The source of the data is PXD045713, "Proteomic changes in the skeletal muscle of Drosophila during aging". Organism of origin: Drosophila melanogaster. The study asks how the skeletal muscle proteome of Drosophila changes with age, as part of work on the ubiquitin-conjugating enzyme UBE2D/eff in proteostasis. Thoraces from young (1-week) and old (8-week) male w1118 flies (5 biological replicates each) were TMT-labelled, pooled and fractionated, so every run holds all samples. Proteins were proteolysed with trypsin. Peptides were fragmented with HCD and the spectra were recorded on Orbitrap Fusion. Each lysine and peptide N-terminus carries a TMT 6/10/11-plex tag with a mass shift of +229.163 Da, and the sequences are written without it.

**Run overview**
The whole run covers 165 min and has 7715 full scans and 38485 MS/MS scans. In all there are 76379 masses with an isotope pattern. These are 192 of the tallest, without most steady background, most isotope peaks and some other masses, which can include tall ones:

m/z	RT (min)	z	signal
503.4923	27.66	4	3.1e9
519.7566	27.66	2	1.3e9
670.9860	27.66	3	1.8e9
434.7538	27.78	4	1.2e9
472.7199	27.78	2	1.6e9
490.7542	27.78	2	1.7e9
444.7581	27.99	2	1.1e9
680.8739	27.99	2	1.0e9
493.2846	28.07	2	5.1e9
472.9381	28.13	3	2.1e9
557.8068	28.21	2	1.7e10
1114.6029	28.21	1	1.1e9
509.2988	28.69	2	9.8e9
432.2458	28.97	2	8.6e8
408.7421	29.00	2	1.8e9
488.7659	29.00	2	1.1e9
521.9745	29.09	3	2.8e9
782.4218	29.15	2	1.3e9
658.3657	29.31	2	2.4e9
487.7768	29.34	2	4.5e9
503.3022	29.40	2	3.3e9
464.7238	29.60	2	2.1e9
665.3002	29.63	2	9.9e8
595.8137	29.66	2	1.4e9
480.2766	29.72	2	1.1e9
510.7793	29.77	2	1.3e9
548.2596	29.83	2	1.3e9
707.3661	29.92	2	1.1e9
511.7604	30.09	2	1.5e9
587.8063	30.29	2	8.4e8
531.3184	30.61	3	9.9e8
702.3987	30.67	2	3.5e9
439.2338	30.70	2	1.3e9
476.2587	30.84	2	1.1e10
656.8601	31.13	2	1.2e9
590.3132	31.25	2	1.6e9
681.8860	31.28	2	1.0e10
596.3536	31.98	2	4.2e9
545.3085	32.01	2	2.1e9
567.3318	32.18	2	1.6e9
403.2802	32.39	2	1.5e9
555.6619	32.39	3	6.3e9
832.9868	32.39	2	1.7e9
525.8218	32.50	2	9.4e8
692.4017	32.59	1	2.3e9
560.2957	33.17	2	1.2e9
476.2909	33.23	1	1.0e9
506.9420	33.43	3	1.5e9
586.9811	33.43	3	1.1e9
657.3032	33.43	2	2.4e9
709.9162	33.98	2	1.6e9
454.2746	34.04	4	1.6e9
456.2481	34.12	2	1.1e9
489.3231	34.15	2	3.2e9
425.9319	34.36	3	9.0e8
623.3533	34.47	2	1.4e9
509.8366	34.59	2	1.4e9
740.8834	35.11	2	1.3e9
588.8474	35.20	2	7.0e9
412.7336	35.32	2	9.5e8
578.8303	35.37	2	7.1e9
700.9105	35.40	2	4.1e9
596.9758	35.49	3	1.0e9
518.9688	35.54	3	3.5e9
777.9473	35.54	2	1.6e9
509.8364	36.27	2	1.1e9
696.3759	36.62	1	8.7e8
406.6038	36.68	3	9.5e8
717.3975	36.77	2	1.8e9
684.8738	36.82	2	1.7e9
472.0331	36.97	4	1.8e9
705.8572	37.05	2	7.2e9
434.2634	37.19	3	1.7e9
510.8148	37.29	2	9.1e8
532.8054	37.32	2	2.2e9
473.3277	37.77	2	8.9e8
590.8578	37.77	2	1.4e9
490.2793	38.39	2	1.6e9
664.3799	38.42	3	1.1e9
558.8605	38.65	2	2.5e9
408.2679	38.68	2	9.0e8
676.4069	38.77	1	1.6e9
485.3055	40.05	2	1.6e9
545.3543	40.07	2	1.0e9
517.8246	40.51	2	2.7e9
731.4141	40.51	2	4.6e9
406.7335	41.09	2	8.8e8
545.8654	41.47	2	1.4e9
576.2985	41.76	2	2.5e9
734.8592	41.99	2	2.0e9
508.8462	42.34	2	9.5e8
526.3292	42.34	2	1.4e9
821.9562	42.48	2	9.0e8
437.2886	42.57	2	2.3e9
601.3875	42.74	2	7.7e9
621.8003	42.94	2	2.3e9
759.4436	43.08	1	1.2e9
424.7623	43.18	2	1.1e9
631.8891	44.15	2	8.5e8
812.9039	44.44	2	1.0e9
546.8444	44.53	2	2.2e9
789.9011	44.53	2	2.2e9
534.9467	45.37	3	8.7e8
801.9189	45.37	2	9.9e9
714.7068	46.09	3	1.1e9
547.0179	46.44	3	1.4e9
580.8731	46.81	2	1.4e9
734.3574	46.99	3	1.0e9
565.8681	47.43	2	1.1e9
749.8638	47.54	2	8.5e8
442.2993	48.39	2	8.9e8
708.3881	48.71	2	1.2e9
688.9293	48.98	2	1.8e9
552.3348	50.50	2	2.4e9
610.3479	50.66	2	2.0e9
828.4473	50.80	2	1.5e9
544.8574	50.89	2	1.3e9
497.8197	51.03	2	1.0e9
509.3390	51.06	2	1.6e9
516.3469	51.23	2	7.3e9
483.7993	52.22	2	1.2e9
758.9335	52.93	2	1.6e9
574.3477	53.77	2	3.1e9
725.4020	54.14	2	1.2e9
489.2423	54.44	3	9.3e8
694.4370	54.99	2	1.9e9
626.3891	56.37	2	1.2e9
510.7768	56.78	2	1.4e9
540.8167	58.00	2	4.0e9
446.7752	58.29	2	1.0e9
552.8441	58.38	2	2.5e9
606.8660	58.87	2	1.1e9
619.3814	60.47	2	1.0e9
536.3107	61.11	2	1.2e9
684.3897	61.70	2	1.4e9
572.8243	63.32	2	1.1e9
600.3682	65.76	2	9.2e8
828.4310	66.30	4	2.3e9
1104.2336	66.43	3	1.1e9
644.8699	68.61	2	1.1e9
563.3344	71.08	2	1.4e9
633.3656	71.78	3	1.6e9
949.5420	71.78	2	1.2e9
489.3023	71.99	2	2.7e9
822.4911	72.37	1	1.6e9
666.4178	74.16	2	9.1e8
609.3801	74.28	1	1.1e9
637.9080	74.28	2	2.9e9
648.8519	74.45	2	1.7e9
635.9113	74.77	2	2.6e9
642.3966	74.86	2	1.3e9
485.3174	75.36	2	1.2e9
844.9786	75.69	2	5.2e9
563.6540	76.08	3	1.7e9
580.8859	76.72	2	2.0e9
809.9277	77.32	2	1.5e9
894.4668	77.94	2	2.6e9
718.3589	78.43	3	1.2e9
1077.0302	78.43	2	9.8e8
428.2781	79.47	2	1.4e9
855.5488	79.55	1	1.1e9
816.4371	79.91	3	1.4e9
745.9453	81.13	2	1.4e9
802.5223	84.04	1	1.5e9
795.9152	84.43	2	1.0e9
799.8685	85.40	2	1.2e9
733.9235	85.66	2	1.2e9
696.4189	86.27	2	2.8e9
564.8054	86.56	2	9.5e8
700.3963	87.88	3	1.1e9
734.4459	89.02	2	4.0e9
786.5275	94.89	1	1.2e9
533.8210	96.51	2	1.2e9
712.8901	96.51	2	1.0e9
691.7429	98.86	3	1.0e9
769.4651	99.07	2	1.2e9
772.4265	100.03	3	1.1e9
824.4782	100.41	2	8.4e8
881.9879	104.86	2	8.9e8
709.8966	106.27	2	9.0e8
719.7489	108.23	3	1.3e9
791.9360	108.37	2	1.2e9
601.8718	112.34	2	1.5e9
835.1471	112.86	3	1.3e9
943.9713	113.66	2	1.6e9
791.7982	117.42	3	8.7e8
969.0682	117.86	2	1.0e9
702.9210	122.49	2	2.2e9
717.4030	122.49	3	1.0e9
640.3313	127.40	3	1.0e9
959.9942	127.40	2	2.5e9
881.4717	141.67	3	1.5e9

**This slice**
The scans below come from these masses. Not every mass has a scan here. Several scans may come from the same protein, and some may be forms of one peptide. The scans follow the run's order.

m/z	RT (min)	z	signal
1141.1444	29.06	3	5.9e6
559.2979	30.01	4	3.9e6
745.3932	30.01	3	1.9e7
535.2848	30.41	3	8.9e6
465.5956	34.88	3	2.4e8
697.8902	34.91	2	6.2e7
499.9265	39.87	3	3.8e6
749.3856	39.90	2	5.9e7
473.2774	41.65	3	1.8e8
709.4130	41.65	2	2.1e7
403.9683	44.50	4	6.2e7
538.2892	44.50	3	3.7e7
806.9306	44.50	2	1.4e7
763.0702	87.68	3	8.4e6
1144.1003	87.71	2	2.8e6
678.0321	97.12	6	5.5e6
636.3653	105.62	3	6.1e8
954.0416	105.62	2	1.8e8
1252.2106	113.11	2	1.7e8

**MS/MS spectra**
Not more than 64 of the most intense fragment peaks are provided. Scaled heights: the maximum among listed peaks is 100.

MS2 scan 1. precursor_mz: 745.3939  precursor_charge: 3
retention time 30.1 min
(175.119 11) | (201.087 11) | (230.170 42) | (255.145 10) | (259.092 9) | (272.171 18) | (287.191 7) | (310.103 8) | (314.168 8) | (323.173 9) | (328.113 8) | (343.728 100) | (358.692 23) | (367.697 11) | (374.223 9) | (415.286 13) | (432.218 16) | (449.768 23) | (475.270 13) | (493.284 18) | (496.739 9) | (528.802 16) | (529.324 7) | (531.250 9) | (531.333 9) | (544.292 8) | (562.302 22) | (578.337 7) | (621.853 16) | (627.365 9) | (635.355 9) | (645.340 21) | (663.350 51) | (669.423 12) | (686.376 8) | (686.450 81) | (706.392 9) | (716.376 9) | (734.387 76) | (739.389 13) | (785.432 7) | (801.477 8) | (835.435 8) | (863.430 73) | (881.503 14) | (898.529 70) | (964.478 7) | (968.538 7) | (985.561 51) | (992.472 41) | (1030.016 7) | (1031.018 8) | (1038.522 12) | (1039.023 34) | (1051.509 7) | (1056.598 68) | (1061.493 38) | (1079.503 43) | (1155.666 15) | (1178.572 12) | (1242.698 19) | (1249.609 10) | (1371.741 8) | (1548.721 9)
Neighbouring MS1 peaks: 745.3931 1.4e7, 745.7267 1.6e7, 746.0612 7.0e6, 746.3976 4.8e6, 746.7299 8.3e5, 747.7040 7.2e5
Proposed sequence: GSTSTAEESVASPDGKPR (confident, 99%)
Protein: Protein immune deficiency (imd, Q7K4Z4)
Ions assigned: 175.119 -> y1; 272.171 -> y2; 686.450 -> y4; 343.728 -> y4(2+); 801.477 -> y5; 898.529 -> y6; 449.768 -> y6(2+); 985.561 -> y7; 493.284 -> y7(2+); 1056.598 -> y8; 528.802 -> y8(2+); 1155.666 -> y9; 578.337 -> y9(2+); 1242.698 -> y10; 621.853 -> y10(2+); 1371.741 -> y11; 686.376 -> y11(2+); 287.191 -> b1; 374.223 -> b2; 475.270 -> b3; 562.302 -> b4; 663.350 -> b5; 734.387 -> b6; 863.430 -> b7; 992.472 -> b8; 1079.503 -> b9; 1178.572 -> b10; 1249.609 -> b11; 1548.721 -> b14; 255.145 -> y2-17; 669.423 -> y4-17; 881.503 -> y6-17; 968.538 -> y7-17; 544.292 -> b4-18; 645.340 -> b5-18; 716.376 -> b6-18; 1061.493 -> b9-18; 635.355 -> a5; 706.392 -> a6; 835.435 -> a7; 964.478 -> a8; 1051.509 -> a9; 739.389 -> prec-18(3+); 201.087 -> int AE; 259.092 -> int EE; 415.286 -> int GK; 627.365 -> int PDGK; 230.170 -> intact tag

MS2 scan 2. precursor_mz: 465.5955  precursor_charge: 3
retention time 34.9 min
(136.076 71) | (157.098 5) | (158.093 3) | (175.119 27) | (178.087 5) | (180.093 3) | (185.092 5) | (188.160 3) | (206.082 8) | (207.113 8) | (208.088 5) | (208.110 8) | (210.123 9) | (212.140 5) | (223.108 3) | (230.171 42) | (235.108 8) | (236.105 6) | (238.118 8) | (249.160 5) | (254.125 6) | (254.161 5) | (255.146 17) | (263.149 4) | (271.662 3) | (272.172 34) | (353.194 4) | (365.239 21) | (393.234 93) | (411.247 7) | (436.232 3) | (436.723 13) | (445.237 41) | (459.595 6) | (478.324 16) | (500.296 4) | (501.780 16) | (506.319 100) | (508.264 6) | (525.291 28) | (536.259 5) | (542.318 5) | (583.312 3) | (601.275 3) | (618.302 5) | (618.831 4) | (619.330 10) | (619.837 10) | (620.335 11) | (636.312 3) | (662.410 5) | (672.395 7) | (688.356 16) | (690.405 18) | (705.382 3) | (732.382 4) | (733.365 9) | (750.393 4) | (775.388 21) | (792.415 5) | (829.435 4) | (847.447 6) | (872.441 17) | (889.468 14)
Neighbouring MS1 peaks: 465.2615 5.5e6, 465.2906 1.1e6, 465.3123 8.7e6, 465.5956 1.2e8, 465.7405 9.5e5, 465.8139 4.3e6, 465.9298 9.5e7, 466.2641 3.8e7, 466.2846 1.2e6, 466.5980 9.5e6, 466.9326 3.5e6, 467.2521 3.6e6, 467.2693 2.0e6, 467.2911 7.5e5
Proposed sequence: YLPSYNRPR (confident, 99%)
Protein: Probable phosphorylase b kinase regulatory subunit beta (CG8475, Q9VLS1)
Ions assigned: 175.119 -> y1; 272.172 -> y2; 542.318 -> y4; 271.662 -> y4(2+); 705.382 -> y5; 353.194 -> y5(2+); 792.415 -> y6; 889.468 -> y7; 445.237 -> y7(2+); 501.780 -> y8(2+); 393.234 -> b1; 506.319 -> b2; 690.405 -> b4; 158.093 -> y1-17; 254.161 -> y2-18; 255.146 -> y2-17; 411.247 -> y3-17; 525.291 -> y4-17; 263.149 -> y4-17(2+); 688.356 -> y5-17; 775.388 -> y6-17; 872.441 -> y7-17; 436.232 -> y7-18(2+); 436.723 -> y7-17(2+); 672.395 -> b4-18; 365.239 -> a1; 478.324 -> a2; 662.410 -> a4; 459.595 -> prec-18(3+); 157.098 -> int PS-28; 185.092 -> int PS; 618.302 -> int PSYNR; 136.076 -> imm Y; 230.171 -> intact tag

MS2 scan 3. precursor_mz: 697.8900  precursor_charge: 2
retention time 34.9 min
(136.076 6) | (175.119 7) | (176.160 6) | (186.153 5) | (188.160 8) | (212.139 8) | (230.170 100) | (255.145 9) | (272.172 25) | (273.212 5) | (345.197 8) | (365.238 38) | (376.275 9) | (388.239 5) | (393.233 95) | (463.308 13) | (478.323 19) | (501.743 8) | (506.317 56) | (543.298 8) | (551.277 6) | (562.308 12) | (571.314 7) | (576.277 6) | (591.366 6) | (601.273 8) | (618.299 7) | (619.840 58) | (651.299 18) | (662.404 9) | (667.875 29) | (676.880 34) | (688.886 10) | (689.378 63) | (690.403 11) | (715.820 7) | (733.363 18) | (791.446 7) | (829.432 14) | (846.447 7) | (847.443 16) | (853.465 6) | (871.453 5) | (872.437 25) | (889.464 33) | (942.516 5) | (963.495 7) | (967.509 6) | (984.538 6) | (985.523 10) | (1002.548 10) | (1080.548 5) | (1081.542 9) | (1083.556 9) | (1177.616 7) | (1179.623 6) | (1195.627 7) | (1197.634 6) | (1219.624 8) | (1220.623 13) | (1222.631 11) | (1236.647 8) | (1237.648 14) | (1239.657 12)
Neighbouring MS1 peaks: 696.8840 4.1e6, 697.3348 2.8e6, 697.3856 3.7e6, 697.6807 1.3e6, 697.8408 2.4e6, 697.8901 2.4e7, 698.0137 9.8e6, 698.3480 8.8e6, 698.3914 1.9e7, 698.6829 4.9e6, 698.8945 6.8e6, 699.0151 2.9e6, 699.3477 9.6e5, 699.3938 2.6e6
The same neutral mass as scan 2, at another charge and at about the same time. Recurring here: scan 2's b1, b2, b4, y1, y2 and y7.
Proposed sequence: YLPSYNRPR (confident, 99%)
Protein: Probable phosphorylase b kinase regulatory subunit beta (CG8475, Q9VLS1)
Ions assigned: 175.119 -> y1; 272.172 -> y2; 889.464 -> y7; 1002.548 -> y8; 393.233 -> b1; 506.317 -> b2; 690.403 -> b4; 853.465 -> b5; 967.509 -> b6; 562.308 -> b7(2+); 255.145 -> y2-17; 871.453 -> y7-18; 872.437 -> y7-17; 984.538 -> y8-18; 985.523 -> y8-17; 365.238 -> a1; 478.323 -> a2; 662.404 -> a4; 688.886 -> prec-18(2+); 689.378 -> prec-17(2+); 618.299 -> int PSYNR; 136.076 -> imm Y; 230.170 -> intact tag

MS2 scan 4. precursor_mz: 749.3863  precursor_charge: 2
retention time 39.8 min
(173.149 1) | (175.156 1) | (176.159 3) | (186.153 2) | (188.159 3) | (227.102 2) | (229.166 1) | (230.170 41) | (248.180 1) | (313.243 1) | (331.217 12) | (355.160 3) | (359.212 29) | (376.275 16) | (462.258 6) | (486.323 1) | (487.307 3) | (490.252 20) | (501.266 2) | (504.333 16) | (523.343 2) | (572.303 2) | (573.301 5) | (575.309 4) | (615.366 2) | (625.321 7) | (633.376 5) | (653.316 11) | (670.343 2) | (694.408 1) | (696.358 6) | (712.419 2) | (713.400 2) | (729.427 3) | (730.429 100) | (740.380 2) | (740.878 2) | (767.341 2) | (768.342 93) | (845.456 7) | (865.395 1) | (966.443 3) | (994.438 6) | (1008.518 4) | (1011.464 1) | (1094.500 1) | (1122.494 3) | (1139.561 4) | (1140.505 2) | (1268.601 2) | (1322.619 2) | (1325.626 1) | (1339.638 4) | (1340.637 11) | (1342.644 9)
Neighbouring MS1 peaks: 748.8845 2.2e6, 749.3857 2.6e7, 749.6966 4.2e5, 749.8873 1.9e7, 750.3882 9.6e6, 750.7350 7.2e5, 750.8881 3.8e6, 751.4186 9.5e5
Proposed sequence: EMYDPEQK (confident, 99%)
Protein: RE10908p (Dmel\CG8613, Q5BIA9)
Ions assigned: 376.275 -> y1; 504.333 -> y2; 633.376 -> y3; 730.429 -> y4; 845.456 -> y5; 1008.518 -> y6; 1139.561 -> y7; 359.212 -> b1; 490.252 -> b2; 653.316 -> b3; 768.342 -> b4; 865.395 -> b5; 994.438 -> b6; 1122.494 -> b7; 486.323 -> y2-18; 487.307 -> y2-17; 615.366 -> y3-18; 712.419 -> y4-18; 713.400 -> y4-17; 331.217 -> a1; 462.258 -> a2; 625.321 -> a3; 966.443 -> a6; 1094.500 -> a7; 740.380 -> prec-18(2+); 740.878 -> prec-17(2+); 227.102 -> int PE; 355.160 -> int PEQ; 230.170 -> intact tag

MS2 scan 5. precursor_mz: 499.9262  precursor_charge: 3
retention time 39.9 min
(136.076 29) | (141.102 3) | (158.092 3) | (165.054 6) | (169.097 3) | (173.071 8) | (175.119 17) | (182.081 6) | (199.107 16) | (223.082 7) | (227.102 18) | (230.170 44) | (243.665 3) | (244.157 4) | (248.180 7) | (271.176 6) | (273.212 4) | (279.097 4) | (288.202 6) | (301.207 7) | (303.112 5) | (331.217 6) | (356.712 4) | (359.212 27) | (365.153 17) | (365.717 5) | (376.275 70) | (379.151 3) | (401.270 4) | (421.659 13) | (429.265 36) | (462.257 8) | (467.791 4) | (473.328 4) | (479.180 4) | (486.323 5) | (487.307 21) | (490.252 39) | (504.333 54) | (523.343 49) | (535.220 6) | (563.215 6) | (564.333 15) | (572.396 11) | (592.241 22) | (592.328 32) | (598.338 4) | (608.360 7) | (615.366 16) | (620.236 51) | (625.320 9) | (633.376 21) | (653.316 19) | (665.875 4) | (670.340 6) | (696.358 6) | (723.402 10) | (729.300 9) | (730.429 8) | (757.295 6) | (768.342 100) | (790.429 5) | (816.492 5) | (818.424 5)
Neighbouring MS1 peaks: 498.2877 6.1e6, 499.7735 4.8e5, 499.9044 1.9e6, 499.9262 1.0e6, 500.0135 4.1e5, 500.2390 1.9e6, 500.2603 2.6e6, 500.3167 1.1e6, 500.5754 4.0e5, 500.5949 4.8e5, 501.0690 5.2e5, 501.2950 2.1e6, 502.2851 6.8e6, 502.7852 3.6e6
Same neutral mass as scan 4, at another charge and at about the same time. Shared peaks include that scan's b1, b2, b3, b4, y1, y2, y3 and y4.
Proposed sequence: EMYDPEQK (confident, 99%)
Protein: RE10908p (Dmel\CG8613, Q5BIA9)
Ions assigned: 376.275 -> y1; 504.333 -> y2; 633.376 -> y3; 730.429 -> y4; 365.717 -> y4(2+); 359.212 -> b1; 490.252 -> b2; 653.316 -> b3; 768.342 -> b4; 486.323 -> y2-18; 487.307 -> y2-17; 244.157 -> y2-17(2+); 615.366 -> y3-18; 356.712 -> y4-18(2+); 331.217 -> a1; 462.257 -> a2; 625.320 -> a3; 199.107 -> int PE-28; 227.102 -> int PE; 279.097 -> int YD; 136.076 -> imm Y; 230.170 -> intact tag

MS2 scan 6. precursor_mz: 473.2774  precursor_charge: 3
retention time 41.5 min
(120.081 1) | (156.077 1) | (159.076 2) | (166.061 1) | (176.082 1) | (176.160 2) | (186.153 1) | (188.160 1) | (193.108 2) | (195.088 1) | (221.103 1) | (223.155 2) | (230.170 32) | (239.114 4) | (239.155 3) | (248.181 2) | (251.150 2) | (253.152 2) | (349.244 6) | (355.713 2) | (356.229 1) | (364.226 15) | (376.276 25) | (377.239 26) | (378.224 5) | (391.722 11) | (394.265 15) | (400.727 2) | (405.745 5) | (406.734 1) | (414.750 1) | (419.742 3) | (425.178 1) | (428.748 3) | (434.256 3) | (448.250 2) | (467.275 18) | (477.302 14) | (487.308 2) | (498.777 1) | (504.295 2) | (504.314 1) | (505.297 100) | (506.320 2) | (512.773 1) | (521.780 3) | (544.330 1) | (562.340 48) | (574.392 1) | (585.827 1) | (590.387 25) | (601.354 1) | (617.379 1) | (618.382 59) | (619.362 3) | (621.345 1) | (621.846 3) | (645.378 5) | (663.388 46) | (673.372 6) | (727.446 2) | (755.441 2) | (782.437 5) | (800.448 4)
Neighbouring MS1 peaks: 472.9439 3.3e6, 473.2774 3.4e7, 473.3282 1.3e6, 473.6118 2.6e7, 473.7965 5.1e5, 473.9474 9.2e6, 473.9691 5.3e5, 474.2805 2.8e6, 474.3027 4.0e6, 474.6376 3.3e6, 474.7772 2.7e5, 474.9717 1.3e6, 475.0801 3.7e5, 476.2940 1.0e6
Proposed sequence: FQLHTGEK (confident, 99%)
Protein: Probable phosphorylase b kinase regulatory subunit beta (CG8475, Q9VLS1)
Ions assigned: 376.276 -> y1; 562.340 -> y3; 663.388 -> y4; 800.448 -> y5; 400.727 -> y5(2+); 377.239 -> b1; 505.297 -> b2; 618.382 -> b3; 755.441 -> b4; 378.224 -> b4(2+); 428.748 -> b5(2+); 521.780 -> b7(2+); 487.308 -> y2-18; 544.330 -> y3-18; 645.378 -> y4-18; 782.437 -> y5-18; 391.722 -> y5-18(2+); 601.354 -> b3-17; 419.742 -> b5-18(2+); 448.250 -> b6-18(2+); 512.773 -> b7-18(2+); 349.244 -> a1; 477.302 -> a2; 590.387 -> a3; 727.446 -> a4; 467.275 -> prec-18(3+); 159.076 -> int TG; 221.103 -> int HT-18; 223.155 -> int LH-28; 239.114 -> int HT; 251.150 -> int LH; 425.178 -> int HTGE; 120.081 -> imm F; 230.170 -> intact tag

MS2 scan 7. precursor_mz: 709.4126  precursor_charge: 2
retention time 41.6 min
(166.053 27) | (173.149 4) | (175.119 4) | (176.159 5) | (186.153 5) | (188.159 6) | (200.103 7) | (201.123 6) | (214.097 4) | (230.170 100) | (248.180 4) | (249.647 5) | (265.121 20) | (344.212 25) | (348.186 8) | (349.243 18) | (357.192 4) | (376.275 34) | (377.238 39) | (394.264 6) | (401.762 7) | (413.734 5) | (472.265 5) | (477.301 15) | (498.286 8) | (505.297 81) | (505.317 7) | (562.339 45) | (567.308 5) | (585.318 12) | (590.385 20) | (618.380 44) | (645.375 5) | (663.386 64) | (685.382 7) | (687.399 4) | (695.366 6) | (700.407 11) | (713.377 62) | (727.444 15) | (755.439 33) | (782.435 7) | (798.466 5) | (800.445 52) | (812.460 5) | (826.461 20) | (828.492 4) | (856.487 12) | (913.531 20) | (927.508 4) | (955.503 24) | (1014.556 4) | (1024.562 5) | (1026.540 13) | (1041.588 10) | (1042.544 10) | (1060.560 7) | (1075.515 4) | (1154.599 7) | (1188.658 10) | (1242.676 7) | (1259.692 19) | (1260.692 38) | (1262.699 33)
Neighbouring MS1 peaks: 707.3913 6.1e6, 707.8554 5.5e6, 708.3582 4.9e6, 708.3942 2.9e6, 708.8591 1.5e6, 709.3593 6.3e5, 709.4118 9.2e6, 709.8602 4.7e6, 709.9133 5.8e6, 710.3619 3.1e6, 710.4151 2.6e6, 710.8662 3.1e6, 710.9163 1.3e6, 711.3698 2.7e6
The same neutral mass as scan 6, at another charge and at about the same time. Recurring here: scan 6's b1, b2, b3, b4, y1, y3, y4 and y5.
Proposed sequence: FQLHTGEK (confident, 99%)
Protein: Probable phosphorylase b kinase regulatory subunit beta (CG8475, Q9VLS1)
Ions assigned: 376.275 -> y1; 505.317 -> y2; 562.339 -> y3; 663.386 -> y4; 800.445 -> y5; 913.531 -> y6; 1041.588 -> y7; 377.238 -> b1; 505.297 -> b2; 618.380 -> b3; 755.439 -> b4; 856.487 -> b5; 1042.544 -> b7; 645.375 -> y4-18; 782.435 -> y5-18; 349.243 -> a1; 477.301 -> a2; 590.385 -> a3; 727.444 -> a4; 828.492 -> a5; 1014.556 -> a7; 700.407 -> prec-18(2+); 230.170 -> intact tag

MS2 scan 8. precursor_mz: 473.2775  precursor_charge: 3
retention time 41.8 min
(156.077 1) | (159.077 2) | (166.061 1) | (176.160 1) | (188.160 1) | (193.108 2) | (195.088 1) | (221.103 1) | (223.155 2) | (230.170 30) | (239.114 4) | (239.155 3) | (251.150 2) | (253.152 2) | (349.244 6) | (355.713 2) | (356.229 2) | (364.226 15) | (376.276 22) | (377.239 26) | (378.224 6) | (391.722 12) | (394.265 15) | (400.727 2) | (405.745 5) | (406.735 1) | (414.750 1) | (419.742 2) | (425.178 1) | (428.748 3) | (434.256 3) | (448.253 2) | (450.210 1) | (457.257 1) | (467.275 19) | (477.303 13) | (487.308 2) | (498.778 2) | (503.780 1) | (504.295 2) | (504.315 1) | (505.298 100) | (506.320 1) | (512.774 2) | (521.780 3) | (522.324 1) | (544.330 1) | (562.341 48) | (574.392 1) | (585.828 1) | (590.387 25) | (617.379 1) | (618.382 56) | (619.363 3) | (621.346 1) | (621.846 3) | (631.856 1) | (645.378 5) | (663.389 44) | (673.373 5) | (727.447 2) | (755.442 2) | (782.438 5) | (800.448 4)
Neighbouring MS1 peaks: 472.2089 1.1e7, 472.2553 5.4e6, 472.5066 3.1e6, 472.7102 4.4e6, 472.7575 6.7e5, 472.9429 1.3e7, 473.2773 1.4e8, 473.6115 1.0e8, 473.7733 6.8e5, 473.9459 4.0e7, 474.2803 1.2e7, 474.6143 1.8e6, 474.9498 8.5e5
The same neutral mass as scan 7, at another charge and at about the same time. Shared peaks include scan 7's b1, b2, b3, b4, y1, y3, y4 and y5.
Proposed sequence: FQLHTGEK (confident, 99%)
Protein: Probable phosphorylase b kinase regulatory subunit beta (CG8475, Q9VLS1)
Ions assigned: 376.276 -> y1; 562.341 -> y3; 663.389 -> y4; 800.448 -> y5; 400.727 -> y5(2+); 377.239 -> b1; 505.298 -> b2; 618.382 -> b3; 755.442 -> b4; 378.224 -> b4(2+); 428.748 -> b5(2+); 457.257 -> b6(2+); 521.780 -> b7(2+); 487.308 -> y2-18; 544.330 -> y3-18; 645.378 -> y4-18; 782.438 -> y5-18; 391.722 -> y5-18(2+); 419.742 -> b5-18(2+); 448.253 -> b6-18(2+); 512.774 -> b7-18(2+); 349.244 -> a1; 477.303 -> a2; 590.387 -> a3; 727.447 -> a4; 467.275 -> prec-18(3+); 159.077 -> int TG; 221.103 -> int HT-18; 223.155 -> int LH-28; 239.114 -> int HT; 251.150 -> int LH; 425.178 -> int HTGE; 230.170 -> intact tag

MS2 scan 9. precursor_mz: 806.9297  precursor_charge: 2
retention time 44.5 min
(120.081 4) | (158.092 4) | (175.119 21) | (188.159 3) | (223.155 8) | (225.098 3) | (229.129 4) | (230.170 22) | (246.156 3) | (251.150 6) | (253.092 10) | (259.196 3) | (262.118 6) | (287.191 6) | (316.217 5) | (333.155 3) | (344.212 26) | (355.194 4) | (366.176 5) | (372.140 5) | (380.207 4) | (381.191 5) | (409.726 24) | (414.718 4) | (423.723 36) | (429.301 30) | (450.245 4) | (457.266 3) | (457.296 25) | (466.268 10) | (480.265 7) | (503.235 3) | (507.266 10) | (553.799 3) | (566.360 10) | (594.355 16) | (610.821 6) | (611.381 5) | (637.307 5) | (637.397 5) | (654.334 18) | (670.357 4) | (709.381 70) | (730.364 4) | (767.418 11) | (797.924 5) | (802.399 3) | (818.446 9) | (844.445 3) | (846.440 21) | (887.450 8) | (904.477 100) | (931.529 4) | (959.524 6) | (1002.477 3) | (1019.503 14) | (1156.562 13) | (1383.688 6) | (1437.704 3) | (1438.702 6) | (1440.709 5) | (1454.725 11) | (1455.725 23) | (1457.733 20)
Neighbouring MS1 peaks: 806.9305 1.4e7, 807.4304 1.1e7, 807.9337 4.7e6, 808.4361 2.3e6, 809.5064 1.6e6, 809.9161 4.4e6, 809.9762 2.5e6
Proposed sequence: GGIHDHIFGGFAR (confident, 99%)
Protein: RE10908p (Dmel\CG8613, Q5BIA9)
Ions assigned: 175.119 -> y1; 246.156 -> y2; 450.245 -> y4; 507.266 -> y5; 654.334 -> y6; 767.418 -> y7; 904.477 -> y8; 1019.503 -> y9; 1156.562 -> y10; 287.191 -> b1; 344.212 -> b2; 457.296 -> b3; 594.355 -> b4; 709.381 -> b5; 846.440 -> b6; 423.723 -> b6(2+); 959.524 -> b7; 480.265 -> b7(2+); 553.799 -> b8(2+); 610.821 -> b10(2+); 158.092 -> y1-17; 229.129 -> y2-17; 637.307 -> y6-17; 887.450 -> y8-17; 1002.477 -> y9-17; 414.718 -> b6-18(2+); 259.196 -> a1; 316.217 -> a2; 429.301 -> a3; 566.360 -> a4; 818.446 -> a6; 931.529 -> a7; 797.924 -> prec-18(2+); 223.155 -> int IH-28; 225.098 -> int HD-28; 251.150 -> int IH; 253.092 -> int HD; 262.118 -> int FGG; 333.155 -> int GGFA; 366.176 -> int IHD; 503.235 -> int IHDH; 120.081 -> imm F; 230.170 -> intact tag

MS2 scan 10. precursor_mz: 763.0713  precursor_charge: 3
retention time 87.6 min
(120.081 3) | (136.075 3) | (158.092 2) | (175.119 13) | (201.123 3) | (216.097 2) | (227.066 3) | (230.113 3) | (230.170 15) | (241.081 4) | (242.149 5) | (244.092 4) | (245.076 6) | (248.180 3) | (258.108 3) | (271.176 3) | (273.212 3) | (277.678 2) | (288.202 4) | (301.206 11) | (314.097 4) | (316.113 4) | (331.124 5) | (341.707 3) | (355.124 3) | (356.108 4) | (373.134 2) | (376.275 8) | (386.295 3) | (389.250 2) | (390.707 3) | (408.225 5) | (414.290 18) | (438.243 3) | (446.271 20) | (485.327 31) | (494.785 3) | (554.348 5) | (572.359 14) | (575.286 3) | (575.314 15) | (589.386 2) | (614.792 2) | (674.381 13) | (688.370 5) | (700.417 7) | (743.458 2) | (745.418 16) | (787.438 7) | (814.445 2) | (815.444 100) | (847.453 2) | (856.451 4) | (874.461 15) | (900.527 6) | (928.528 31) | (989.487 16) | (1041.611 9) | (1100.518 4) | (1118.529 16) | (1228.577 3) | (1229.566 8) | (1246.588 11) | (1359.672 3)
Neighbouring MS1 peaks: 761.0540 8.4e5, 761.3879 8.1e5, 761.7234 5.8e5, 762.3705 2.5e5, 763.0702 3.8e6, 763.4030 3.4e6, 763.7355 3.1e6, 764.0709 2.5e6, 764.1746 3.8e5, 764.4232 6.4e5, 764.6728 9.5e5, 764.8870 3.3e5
Proposed sequence: AIASQDLLQEDEAVEGTLR (confident, 99%)
Protein: AP complex subunit sigma (AP-1sigma-RA, B8A3Z2)
Ions assigned: 175.119 -> y1; 288.202 -> y2; 389.250 -> y3; 446.271 -> y4; 575.314 -> y5; 674.381 -> y6; 745.418 -> y7; 874.461 -> y8; 989.487 -> y9; 1118.529 -> y10; 1246.588 -> y11; 1359.672 -> y12; 301.206 -> b1; 414.290 -> b2; 485.327 -> b3; 572.359 -> b4; 700.417 -> b5; 815.444 -> b6; 928.528 -> b7; 1041.611 -> b8; 158.092 -> y1-17; 271.176 -> y2-17; 856.451 -> y8-18; 1100.518 -> y10-18; 1228.577 -> y11-18; 1229.566 -> y11-17; 614.792 -> y11-18(2+); 554.348 -> b4-18; 273.212 -> a1; 386.295 -> a2; 900.527 -> a7; 216.097 -> int SQ; 227.066 -> int ED-18; 230.113 -> int QE-28; 242.149 -> int LQ; 244.092 -> int QD; 245.076 -> int ED; 258.108 -> int QE; 316.113 -> int DEA; 331.124 -> int SQD; 355.124 -> int QED-18; 373.134 -> int QED; 230.170 -> intact tag

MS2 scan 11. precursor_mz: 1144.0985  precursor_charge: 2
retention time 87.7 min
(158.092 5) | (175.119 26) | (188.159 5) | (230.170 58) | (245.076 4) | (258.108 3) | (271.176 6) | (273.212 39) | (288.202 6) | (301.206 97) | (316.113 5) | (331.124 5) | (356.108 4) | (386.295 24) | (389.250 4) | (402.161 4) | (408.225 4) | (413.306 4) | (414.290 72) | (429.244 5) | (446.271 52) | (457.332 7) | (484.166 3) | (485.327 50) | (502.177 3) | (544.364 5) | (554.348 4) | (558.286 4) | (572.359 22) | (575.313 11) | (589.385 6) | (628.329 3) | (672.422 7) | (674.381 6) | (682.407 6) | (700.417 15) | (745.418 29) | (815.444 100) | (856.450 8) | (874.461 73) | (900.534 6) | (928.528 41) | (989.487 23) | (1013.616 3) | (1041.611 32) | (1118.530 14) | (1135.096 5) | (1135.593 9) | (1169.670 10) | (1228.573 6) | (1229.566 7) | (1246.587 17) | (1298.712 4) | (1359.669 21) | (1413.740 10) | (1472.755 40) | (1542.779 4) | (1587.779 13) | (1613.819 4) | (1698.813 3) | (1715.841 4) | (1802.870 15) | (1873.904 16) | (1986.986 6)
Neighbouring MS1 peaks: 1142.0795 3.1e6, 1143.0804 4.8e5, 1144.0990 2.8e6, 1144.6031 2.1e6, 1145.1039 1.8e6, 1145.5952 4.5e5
The same neutral mass as scan 10, in a different charge state and at about the same time. Shared peaks include scan 10's y5, y6, y7, y8, y9, y10, y11 and y12.
Proposed sequence: AIASQDLLQEDEAVEGTLR (confident, 99%)
Protein: AP complex subunit sigma (AP-1sigma-RA, B8A3Z2)
Ions assigned: 175.119 -> y1; 288.202 -> y2; 389.250 -> y3; 446.271 -> y4; 575.313 -> y5; 674.381 -> y6; 745.418 -> y7; 874.461 -> y8; 989.487 -> y9; 1118.530 -> y10; 1246.587 -> y11; 1359.669 -> y12; 1472.755 -> y13; 1587.779 -> y14; 1715.841 -> y15; 1802.870 -> y16; 1873.904 -> y17; 1986.986 -> y18; 301.206 -> b1; 414.290 -> b2; 485.327 -> b3; 572.359 -> b4; 700.417 -> b5; 815.444 -> b6; 928.528 -> b7; 1041.611 -> b8; 1169.670 -> b9; 1298.712 -> b10; 1413.740 -> b11; 1542.779 -> b12; 1613.819 -> b13; 158.092 -> y1-17; 271.176 -> y2-17; 429.244 -> y4-17; 558.286 -> y5-17; 856.450 -> y8-18; 1228.573 -> y11-18; 1229.566 -> y11-17; 1698.813 -> y15-17; 554.348 -> b4-18; 682.407 -> b5-18; 273.212 -> a1; 386.295 -> a2; 457.332 -> a3; 544.364 -> a4; 672.422 -> a5; 900.534 -> a7; 1013.616 -> a8; 1135.096 -> prec-18(2+); 1135.593 -> prec-17(2+); 245.076 -> int ED; 258.108 -> int QE; 316.113 -> int DEA; 331.124 -> int SQD; 402.161 -> int ASQD; 502.177 -> int QEDE; 230.170 -> intact tag

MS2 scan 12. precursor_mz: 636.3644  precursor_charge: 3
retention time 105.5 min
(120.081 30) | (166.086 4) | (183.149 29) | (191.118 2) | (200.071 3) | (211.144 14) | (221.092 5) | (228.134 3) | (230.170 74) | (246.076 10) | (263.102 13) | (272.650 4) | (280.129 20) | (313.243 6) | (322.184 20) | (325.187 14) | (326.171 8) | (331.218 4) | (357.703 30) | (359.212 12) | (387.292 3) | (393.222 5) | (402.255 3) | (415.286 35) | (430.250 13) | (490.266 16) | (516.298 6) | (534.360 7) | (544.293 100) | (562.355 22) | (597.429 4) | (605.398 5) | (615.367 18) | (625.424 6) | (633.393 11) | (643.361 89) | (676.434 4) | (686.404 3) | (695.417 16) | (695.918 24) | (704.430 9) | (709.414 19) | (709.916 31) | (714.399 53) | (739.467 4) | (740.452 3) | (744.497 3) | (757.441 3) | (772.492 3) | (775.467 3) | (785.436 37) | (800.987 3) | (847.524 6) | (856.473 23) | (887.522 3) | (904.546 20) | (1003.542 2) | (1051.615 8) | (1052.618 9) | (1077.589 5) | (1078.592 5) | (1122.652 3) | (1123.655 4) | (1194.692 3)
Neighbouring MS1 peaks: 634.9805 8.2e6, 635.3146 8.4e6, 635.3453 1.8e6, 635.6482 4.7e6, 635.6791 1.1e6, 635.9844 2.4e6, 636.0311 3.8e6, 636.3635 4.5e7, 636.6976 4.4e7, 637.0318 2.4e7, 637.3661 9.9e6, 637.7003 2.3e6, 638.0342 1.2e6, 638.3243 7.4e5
Proposed sequence: EANVAAAFGKPINF (confident, 99%)
Protein: Dihydrolipoyl dehydrogenase (Dld, Q9VVL7)
Ions assigned: 166.086 -> y1; 280.129 -> y2; 490.266 -> y4; 847.524 -> y5; 904.546 -> y6; 1051.615 -> y7; 1122.652 -> y8; 359.212 -> b1; 430.250 -> b2; 544.293 -> b3; 643.361 -> b4; 714.399 -> b5; 785.436 -> b6; 856.473 -> b7; 1003.542 -> b8; 709.414 -> b10(2+); 263.102 -> y2-17; 887.522 -> y6-17; 331.218 -> a1; 402.255 -> a2; 516.298 -> a3; 615.367 -> a4; 686.404 -> a5; 757.441 -> a6; 183.149 -> int PI-28; 211.144 -> int PI; 228.134 -> int IN; 325.187 -> int PIN; 387.292 -> int GK-28; 415.286 -> int GK; 562.355 -> int FGK; 625.424 -> int GKPI; 633.393 -> int AFGK; 120.081 -> imm F; 230.170 -> intact tag; 709.916 -> b10(2+) isotope; 1052.618 -> y7 isotope; 1123.655 -> y8 isotope

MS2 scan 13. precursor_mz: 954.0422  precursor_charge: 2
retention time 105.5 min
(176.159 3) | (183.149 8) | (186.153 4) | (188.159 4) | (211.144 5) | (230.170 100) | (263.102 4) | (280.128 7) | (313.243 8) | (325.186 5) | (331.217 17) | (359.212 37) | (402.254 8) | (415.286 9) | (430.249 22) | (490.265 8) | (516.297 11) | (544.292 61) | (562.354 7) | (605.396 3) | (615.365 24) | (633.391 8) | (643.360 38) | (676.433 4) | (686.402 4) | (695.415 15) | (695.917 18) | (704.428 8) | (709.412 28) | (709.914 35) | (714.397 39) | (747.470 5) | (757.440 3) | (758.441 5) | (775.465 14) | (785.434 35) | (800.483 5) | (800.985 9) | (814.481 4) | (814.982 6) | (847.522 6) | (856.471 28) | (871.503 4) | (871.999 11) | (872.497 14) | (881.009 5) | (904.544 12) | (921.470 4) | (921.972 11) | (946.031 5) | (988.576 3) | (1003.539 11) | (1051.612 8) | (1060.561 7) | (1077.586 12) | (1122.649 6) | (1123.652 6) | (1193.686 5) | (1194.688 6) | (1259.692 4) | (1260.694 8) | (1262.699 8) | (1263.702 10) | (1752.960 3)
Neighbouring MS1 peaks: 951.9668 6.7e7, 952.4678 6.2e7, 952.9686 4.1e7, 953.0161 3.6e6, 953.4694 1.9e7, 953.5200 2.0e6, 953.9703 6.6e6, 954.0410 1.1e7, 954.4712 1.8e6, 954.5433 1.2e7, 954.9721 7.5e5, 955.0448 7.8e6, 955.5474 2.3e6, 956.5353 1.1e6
Same neutral mass as scan 12, in a different charge state and at about the same time. Shared peaks include that scan's b8, b10(2+), y2, y4, y5, y6, y7 and y8.
Proposed sequence: EANVAAAFGKPINF (confident, 99%)
Protein: Dihydrolipoyl dehydrogenase (Dld, Q9VVL7)
Ions assigned: 280.128 -> y2; 490.265 -> y4; 847.522 -> y5; 904.544 -> y6; 1051.612 -> y7; 1122.649 -> y8; 1193.686 -> y9; 359.212 -> b1; 430.249 -> b2; 544.292 -> b3; 643.360 -> b4; 714.397 -> b5; 785.434 -> b6; 856.471 -> b7; 1003.539 -> b8; 1060.561 -> b9; 709.412 -> b10(2+); 814.481 -> b12(2+); 871.503 -> b13(2+); 263.102 -> y2-17; 331.217 -> a1; 402.254 -> a2; 516.297 -> a3; 615.365 -> a4; 686.402 -> a5; 757.440 -> a6; 183.149 -> int PI-28; 211.144 -> int PI; 325.186 -> int PIN; 415.286 -> int GK; 562.354 -> int FGK; 633.391 -> int AFGK; 230.170 -> intact tag; 709.914 -> b10(2+) isotope; 814.982 -> b12(2+) isotope; 1123.652 -> y8 isotope; 1194.688 -> y9 isotope

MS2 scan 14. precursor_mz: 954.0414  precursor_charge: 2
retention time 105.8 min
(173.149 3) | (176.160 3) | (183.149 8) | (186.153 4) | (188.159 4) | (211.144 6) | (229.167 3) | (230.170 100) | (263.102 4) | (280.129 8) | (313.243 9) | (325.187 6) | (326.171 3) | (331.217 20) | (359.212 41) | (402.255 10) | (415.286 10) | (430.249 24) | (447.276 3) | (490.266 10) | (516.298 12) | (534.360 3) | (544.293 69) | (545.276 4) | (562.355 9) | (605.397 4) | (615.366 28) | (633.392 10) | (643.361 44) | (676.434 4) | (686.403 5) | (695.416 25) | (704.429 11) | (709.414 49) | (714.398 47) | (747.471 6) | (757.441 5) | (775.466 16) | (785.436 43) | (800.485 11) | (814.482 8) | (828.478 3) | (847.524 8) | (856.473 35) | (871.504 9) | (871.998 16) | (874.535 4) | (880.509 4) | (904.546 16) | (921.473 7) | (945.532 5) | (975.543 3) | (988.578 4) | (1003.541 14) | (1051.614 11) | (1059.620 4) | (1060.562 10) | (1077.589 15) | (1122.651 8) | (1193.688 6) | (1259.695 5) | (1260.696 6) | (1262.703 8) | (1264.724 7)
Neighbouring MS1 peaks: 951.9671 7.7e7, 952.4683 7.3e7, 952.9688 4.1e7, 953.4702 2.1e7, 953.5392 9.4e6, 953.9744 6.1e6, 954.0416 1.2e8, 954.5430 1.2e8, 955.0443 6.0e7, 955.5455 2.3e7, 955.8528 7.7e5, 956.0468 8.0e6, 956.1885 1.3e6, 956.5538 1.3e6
Same precursor as scan 13 and at about the same time. Shared peaks include scan 13's b13(2+), y2, y4, y5, y6, y7, y8 and y9.
Proposed sequence: EANVAAAFGKPINF (confident, 99%)
Protein: Dihydrolipoyl dehydrogenase (Dld, Q9VVL7)
Ions assigned: 280.129 -> y2; 490.266 -> y4; 847.524 -> y5; 904.546 -> y6; 1051.614 -> y7; 1122.651 -> y8; 1193.688 -> y9; 1264.724 -> y10; 359.212 -> b1; 430.249 -> b2; 544.293 -> b3; 643.361 -> b4; 714.398 -> b5; 785.436 -> b6; 856.473 -> b7; 1003.541 -> b8; 1060.562 -> b9; 709.414 -> b10(2+); 814.482 -> b12(2+); 871.504 -> b13(2+); 263.102 -> y2-17; 331.217 -> a1; 402.255 -> a2; 516.298 -> a3; 615.366 -> a4; 686.403 -> a5; 757.441 -> a6; 828.478 -> a7; 975.543 -> a8; 945.532 -> prec-17(2+); 183.149 -> int PI-28; 211.144 -> int PI; 325.187 -> int PIN; 415.286 -> int GK; 562.355 -> int FGK; 633.392 -> int AFGK; 230.170 -> intact tag; 871.998 -> b13(2+) isotope

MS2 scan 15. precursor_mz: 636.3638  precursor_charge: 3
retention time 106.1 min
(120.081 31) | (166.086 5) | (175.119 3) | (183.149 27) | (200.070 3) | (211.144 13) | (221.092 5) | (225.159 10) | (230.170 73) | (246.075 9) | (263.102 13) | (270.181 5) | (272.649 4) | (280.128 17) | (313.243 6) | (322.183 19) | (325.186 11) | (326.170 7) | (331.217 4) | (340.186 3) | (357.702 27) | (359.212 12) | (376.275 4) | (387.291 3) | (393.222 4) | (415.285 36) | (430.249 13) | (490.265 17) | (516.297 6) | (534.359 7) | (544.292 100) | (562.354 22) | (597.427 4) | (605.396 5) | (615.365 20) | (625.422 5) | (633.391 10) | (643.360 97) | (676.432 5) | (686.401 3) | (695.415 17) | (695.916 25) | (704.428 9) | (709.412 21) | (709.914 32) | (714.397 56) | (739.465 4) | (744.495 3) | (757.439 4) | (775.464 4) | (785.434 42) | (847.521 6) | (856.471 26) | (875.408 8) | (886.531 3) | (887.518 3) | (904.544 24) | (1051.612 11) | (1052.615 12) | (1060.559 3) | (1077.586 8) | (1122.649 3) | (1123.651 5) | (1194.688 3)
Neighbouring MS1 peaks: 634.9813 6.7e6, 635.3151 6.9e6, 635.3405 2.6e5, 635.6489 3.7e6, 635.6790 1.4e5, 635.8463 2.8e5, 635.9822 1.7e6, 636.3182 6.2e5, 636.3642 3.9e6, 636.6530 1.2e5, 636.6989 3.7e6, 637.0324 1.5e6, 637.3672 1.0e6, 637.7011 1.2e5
Same neutral mass as scan 13, at another charge. Recurring here: that scan's b9, b10(2+), y2, y4, y5, y6, y7 and y8.
Proposed sequence: EANVAAAFGKPINF (confident, 99%)
Protein: Dihydrolipoyl dehydrogenase (Dld, Q9VVL7)
Ions assigned: 166.086 -> y1; 280.128 -> y2; 490.265 -> y4; 847.521 -> y5; 904.544 -> y6; 1051.612 -> y7; 1122.649 -> y8; 359.212 -> b1; 430.249 -> b2; 544.292 -> b3; 643.360 -> b4; 714.397 -> b5; 785.434 -> b6; 856.471 -> b7; 1060.559 -> b9; 709.412 -> b10(2+); 263.102 -> y2-17; 887.518 -> y6-17; 331.217 -> a1; 516.297 -> a3; 615.365 -> a4; 686.401 -> a5; 757.439 -> a6; 183.149 -> int PI-28; 211.144 -> int PI; 325.186 -> int PIN; 387.291 -> int GK-28; 415.285 -> int GK; 562.354 -> int FGK; 625.422 -> int GKPI; 633.391 -> int AFGK; 120.081 -> imm F; 230.170 -> intact tag; 709.914 -> b10(2+) isotope; 1052.615 -> y7 isotope

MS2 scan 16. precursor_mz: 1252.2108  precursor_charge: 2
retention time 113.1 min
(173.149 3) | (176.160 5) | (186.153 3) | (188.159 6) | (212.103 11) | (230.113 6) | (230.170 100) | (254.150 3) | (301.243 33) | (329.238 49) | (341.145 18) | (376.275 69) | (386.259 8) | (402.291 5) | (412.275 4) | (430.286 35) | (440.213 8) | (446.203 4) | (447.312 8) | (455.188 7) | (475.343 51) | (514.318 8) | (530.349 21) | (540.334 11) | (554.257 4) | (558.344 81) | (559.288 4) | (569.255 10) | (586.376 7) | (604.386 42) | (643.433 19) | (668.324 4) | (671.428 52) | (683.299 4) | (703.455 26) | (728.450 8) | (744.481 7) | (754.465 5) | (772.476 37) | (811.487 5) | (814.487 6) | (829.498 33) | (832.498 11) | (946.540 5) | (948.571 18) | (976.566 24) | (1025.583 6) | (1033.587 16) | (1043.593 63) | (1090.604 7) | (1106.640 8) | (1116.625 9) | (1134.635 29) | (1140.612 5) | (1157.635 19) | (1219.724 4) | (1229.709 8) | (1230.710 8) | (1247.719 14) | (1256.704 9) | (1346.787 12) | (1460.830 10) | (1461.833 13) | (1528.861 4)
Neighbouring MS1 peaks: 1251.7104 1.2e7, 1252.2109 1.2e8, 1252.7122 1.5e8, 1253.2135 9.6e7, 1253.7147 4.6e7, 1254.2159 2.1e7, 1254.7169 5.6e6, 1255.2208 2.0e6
Proposed sequence: VTQLTGFGTIVNPNEVEVK (confident, 99%)
Protein: Dihydrolipoyl dehydrogenase (Dld, Q9VVL7)
Ions assigned: 376.275 -> y1; 475.343 -> y2; 604.386 -> y3; 703.455 -> y4; 832.498 -> y5; 946.540 -> y6; 1043.593 -> y7; 1157.635 -> y8; 1256.704 -> y9; 329.238 -> b1; 430.286 -> b2; 558.344 -> b3; 671.428 -> b4; 772.476 -> b5; 829.498 -> b6; 976.566 -> b7; 1033.587 -> b8; 1134.635 -> b9; 1247.719 -> b10; 1346.787 -> b11; 1460.830 -> b12; 586.376 -> y3-18; 814.487 -> y5-18; 1025.583 -> y7-18; 1140.612 -> y8-17; 412.275 -> b2-18; 540.334 -> b3-18; 754.465 -> b5-18; 811.487 -> b6-18; 1116.625 -> b9-18; 1229.709 -> b10-18; 301.243 -> a1; 402.291 -> a2; 530.349 -> a3; 643.433 -> a4; 744.481 -> a5; 948.571 -> a7; 1106.640 -> a9; 1219.724 -> a10; 212.103 -> int NP; 230.113 -> int TQ; 341.145 -> int PNE; 440.213 -> int PNEV; 455.188 -> int NPNE; 569.255 -> int PNEVE; 668.324 -> int PNEVEV; 230.170 -> intact tag; 1230.710 -> b10-18 isotope; 1461.833 -> b12 isotope

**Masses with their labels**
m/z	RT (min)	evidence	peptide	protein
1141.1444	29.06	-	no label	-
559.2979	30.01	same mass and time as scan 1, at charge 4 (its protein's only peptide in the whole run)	GSTSTAEESVASPDGKPR	imd (rests on one peptide)
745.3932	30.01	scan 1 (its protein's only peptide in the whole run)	GSTSTAEESVASPDGKPR	imd (rests on one peptide)
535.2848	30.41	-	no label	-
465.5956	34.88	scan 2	YLPSYNRPR	CG8475
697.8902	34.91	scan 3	YLPSYNRPR	CG8475
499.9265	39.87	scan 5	EMYDPEQK	RE10908p (Q5BIA9)
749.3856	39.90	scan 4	EMYDPEQK	RE10908p (Q5BIA9)
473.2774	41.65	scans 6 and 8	FQLHTGEK	CG8475
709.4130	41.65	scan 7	FQLHTGEK	CG8475
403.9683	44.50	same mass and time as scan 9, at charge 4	GGIHDHIFGGFAR	RE10908p (Q5BIA9)
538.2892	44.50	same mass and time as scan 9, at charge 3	GGIHDHIFGGFAR	RE10908p (Q5BIA9)
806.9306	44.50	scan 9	GGIHDHIFGGFAR	RE10908p (Q5BIA9)
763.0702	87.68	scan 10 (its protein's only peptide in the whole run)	AIASQDLLQEDEAVEGTLR	AP-1sigma-RA (rests on one peptide)
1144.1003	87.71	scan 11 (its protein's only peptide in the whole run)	AIASQDLLQEDEAVEGTLR	AP-1sigma-RA (rests on one peptide)
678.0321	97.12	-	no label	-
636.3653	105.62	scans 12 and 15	EANVAAAFGKPINF	Dld
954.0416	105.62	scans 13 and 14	EANVAAAFGKPINF	Dld
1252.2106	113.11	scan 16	VTQLTGFGTIVNPNEVEVK	Dld

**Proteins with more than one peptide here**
- Scans 2, 3, 6, 7 and 8: 2 peptides of Probable phosphorylase b kinase regulatory subunit beta (CG8475, Q9VLS1). These scans cover residues 154-161 and 457-465 of its 1093 residues.
- Scans 4, 5 and 9: 2 peptides of RE10908p (Dmel\CG8613, Q5BIA9). These scans cover residues 319-331 and 559-566 of its 808 residues.
- Scans 12, 13, 14, 15 and 16: 2 peptides of Dihydrolipoyl dehydrogenase (Dld, Q9VVL7). These scans cover residues 143-161 and 491-504 of its 504 residues.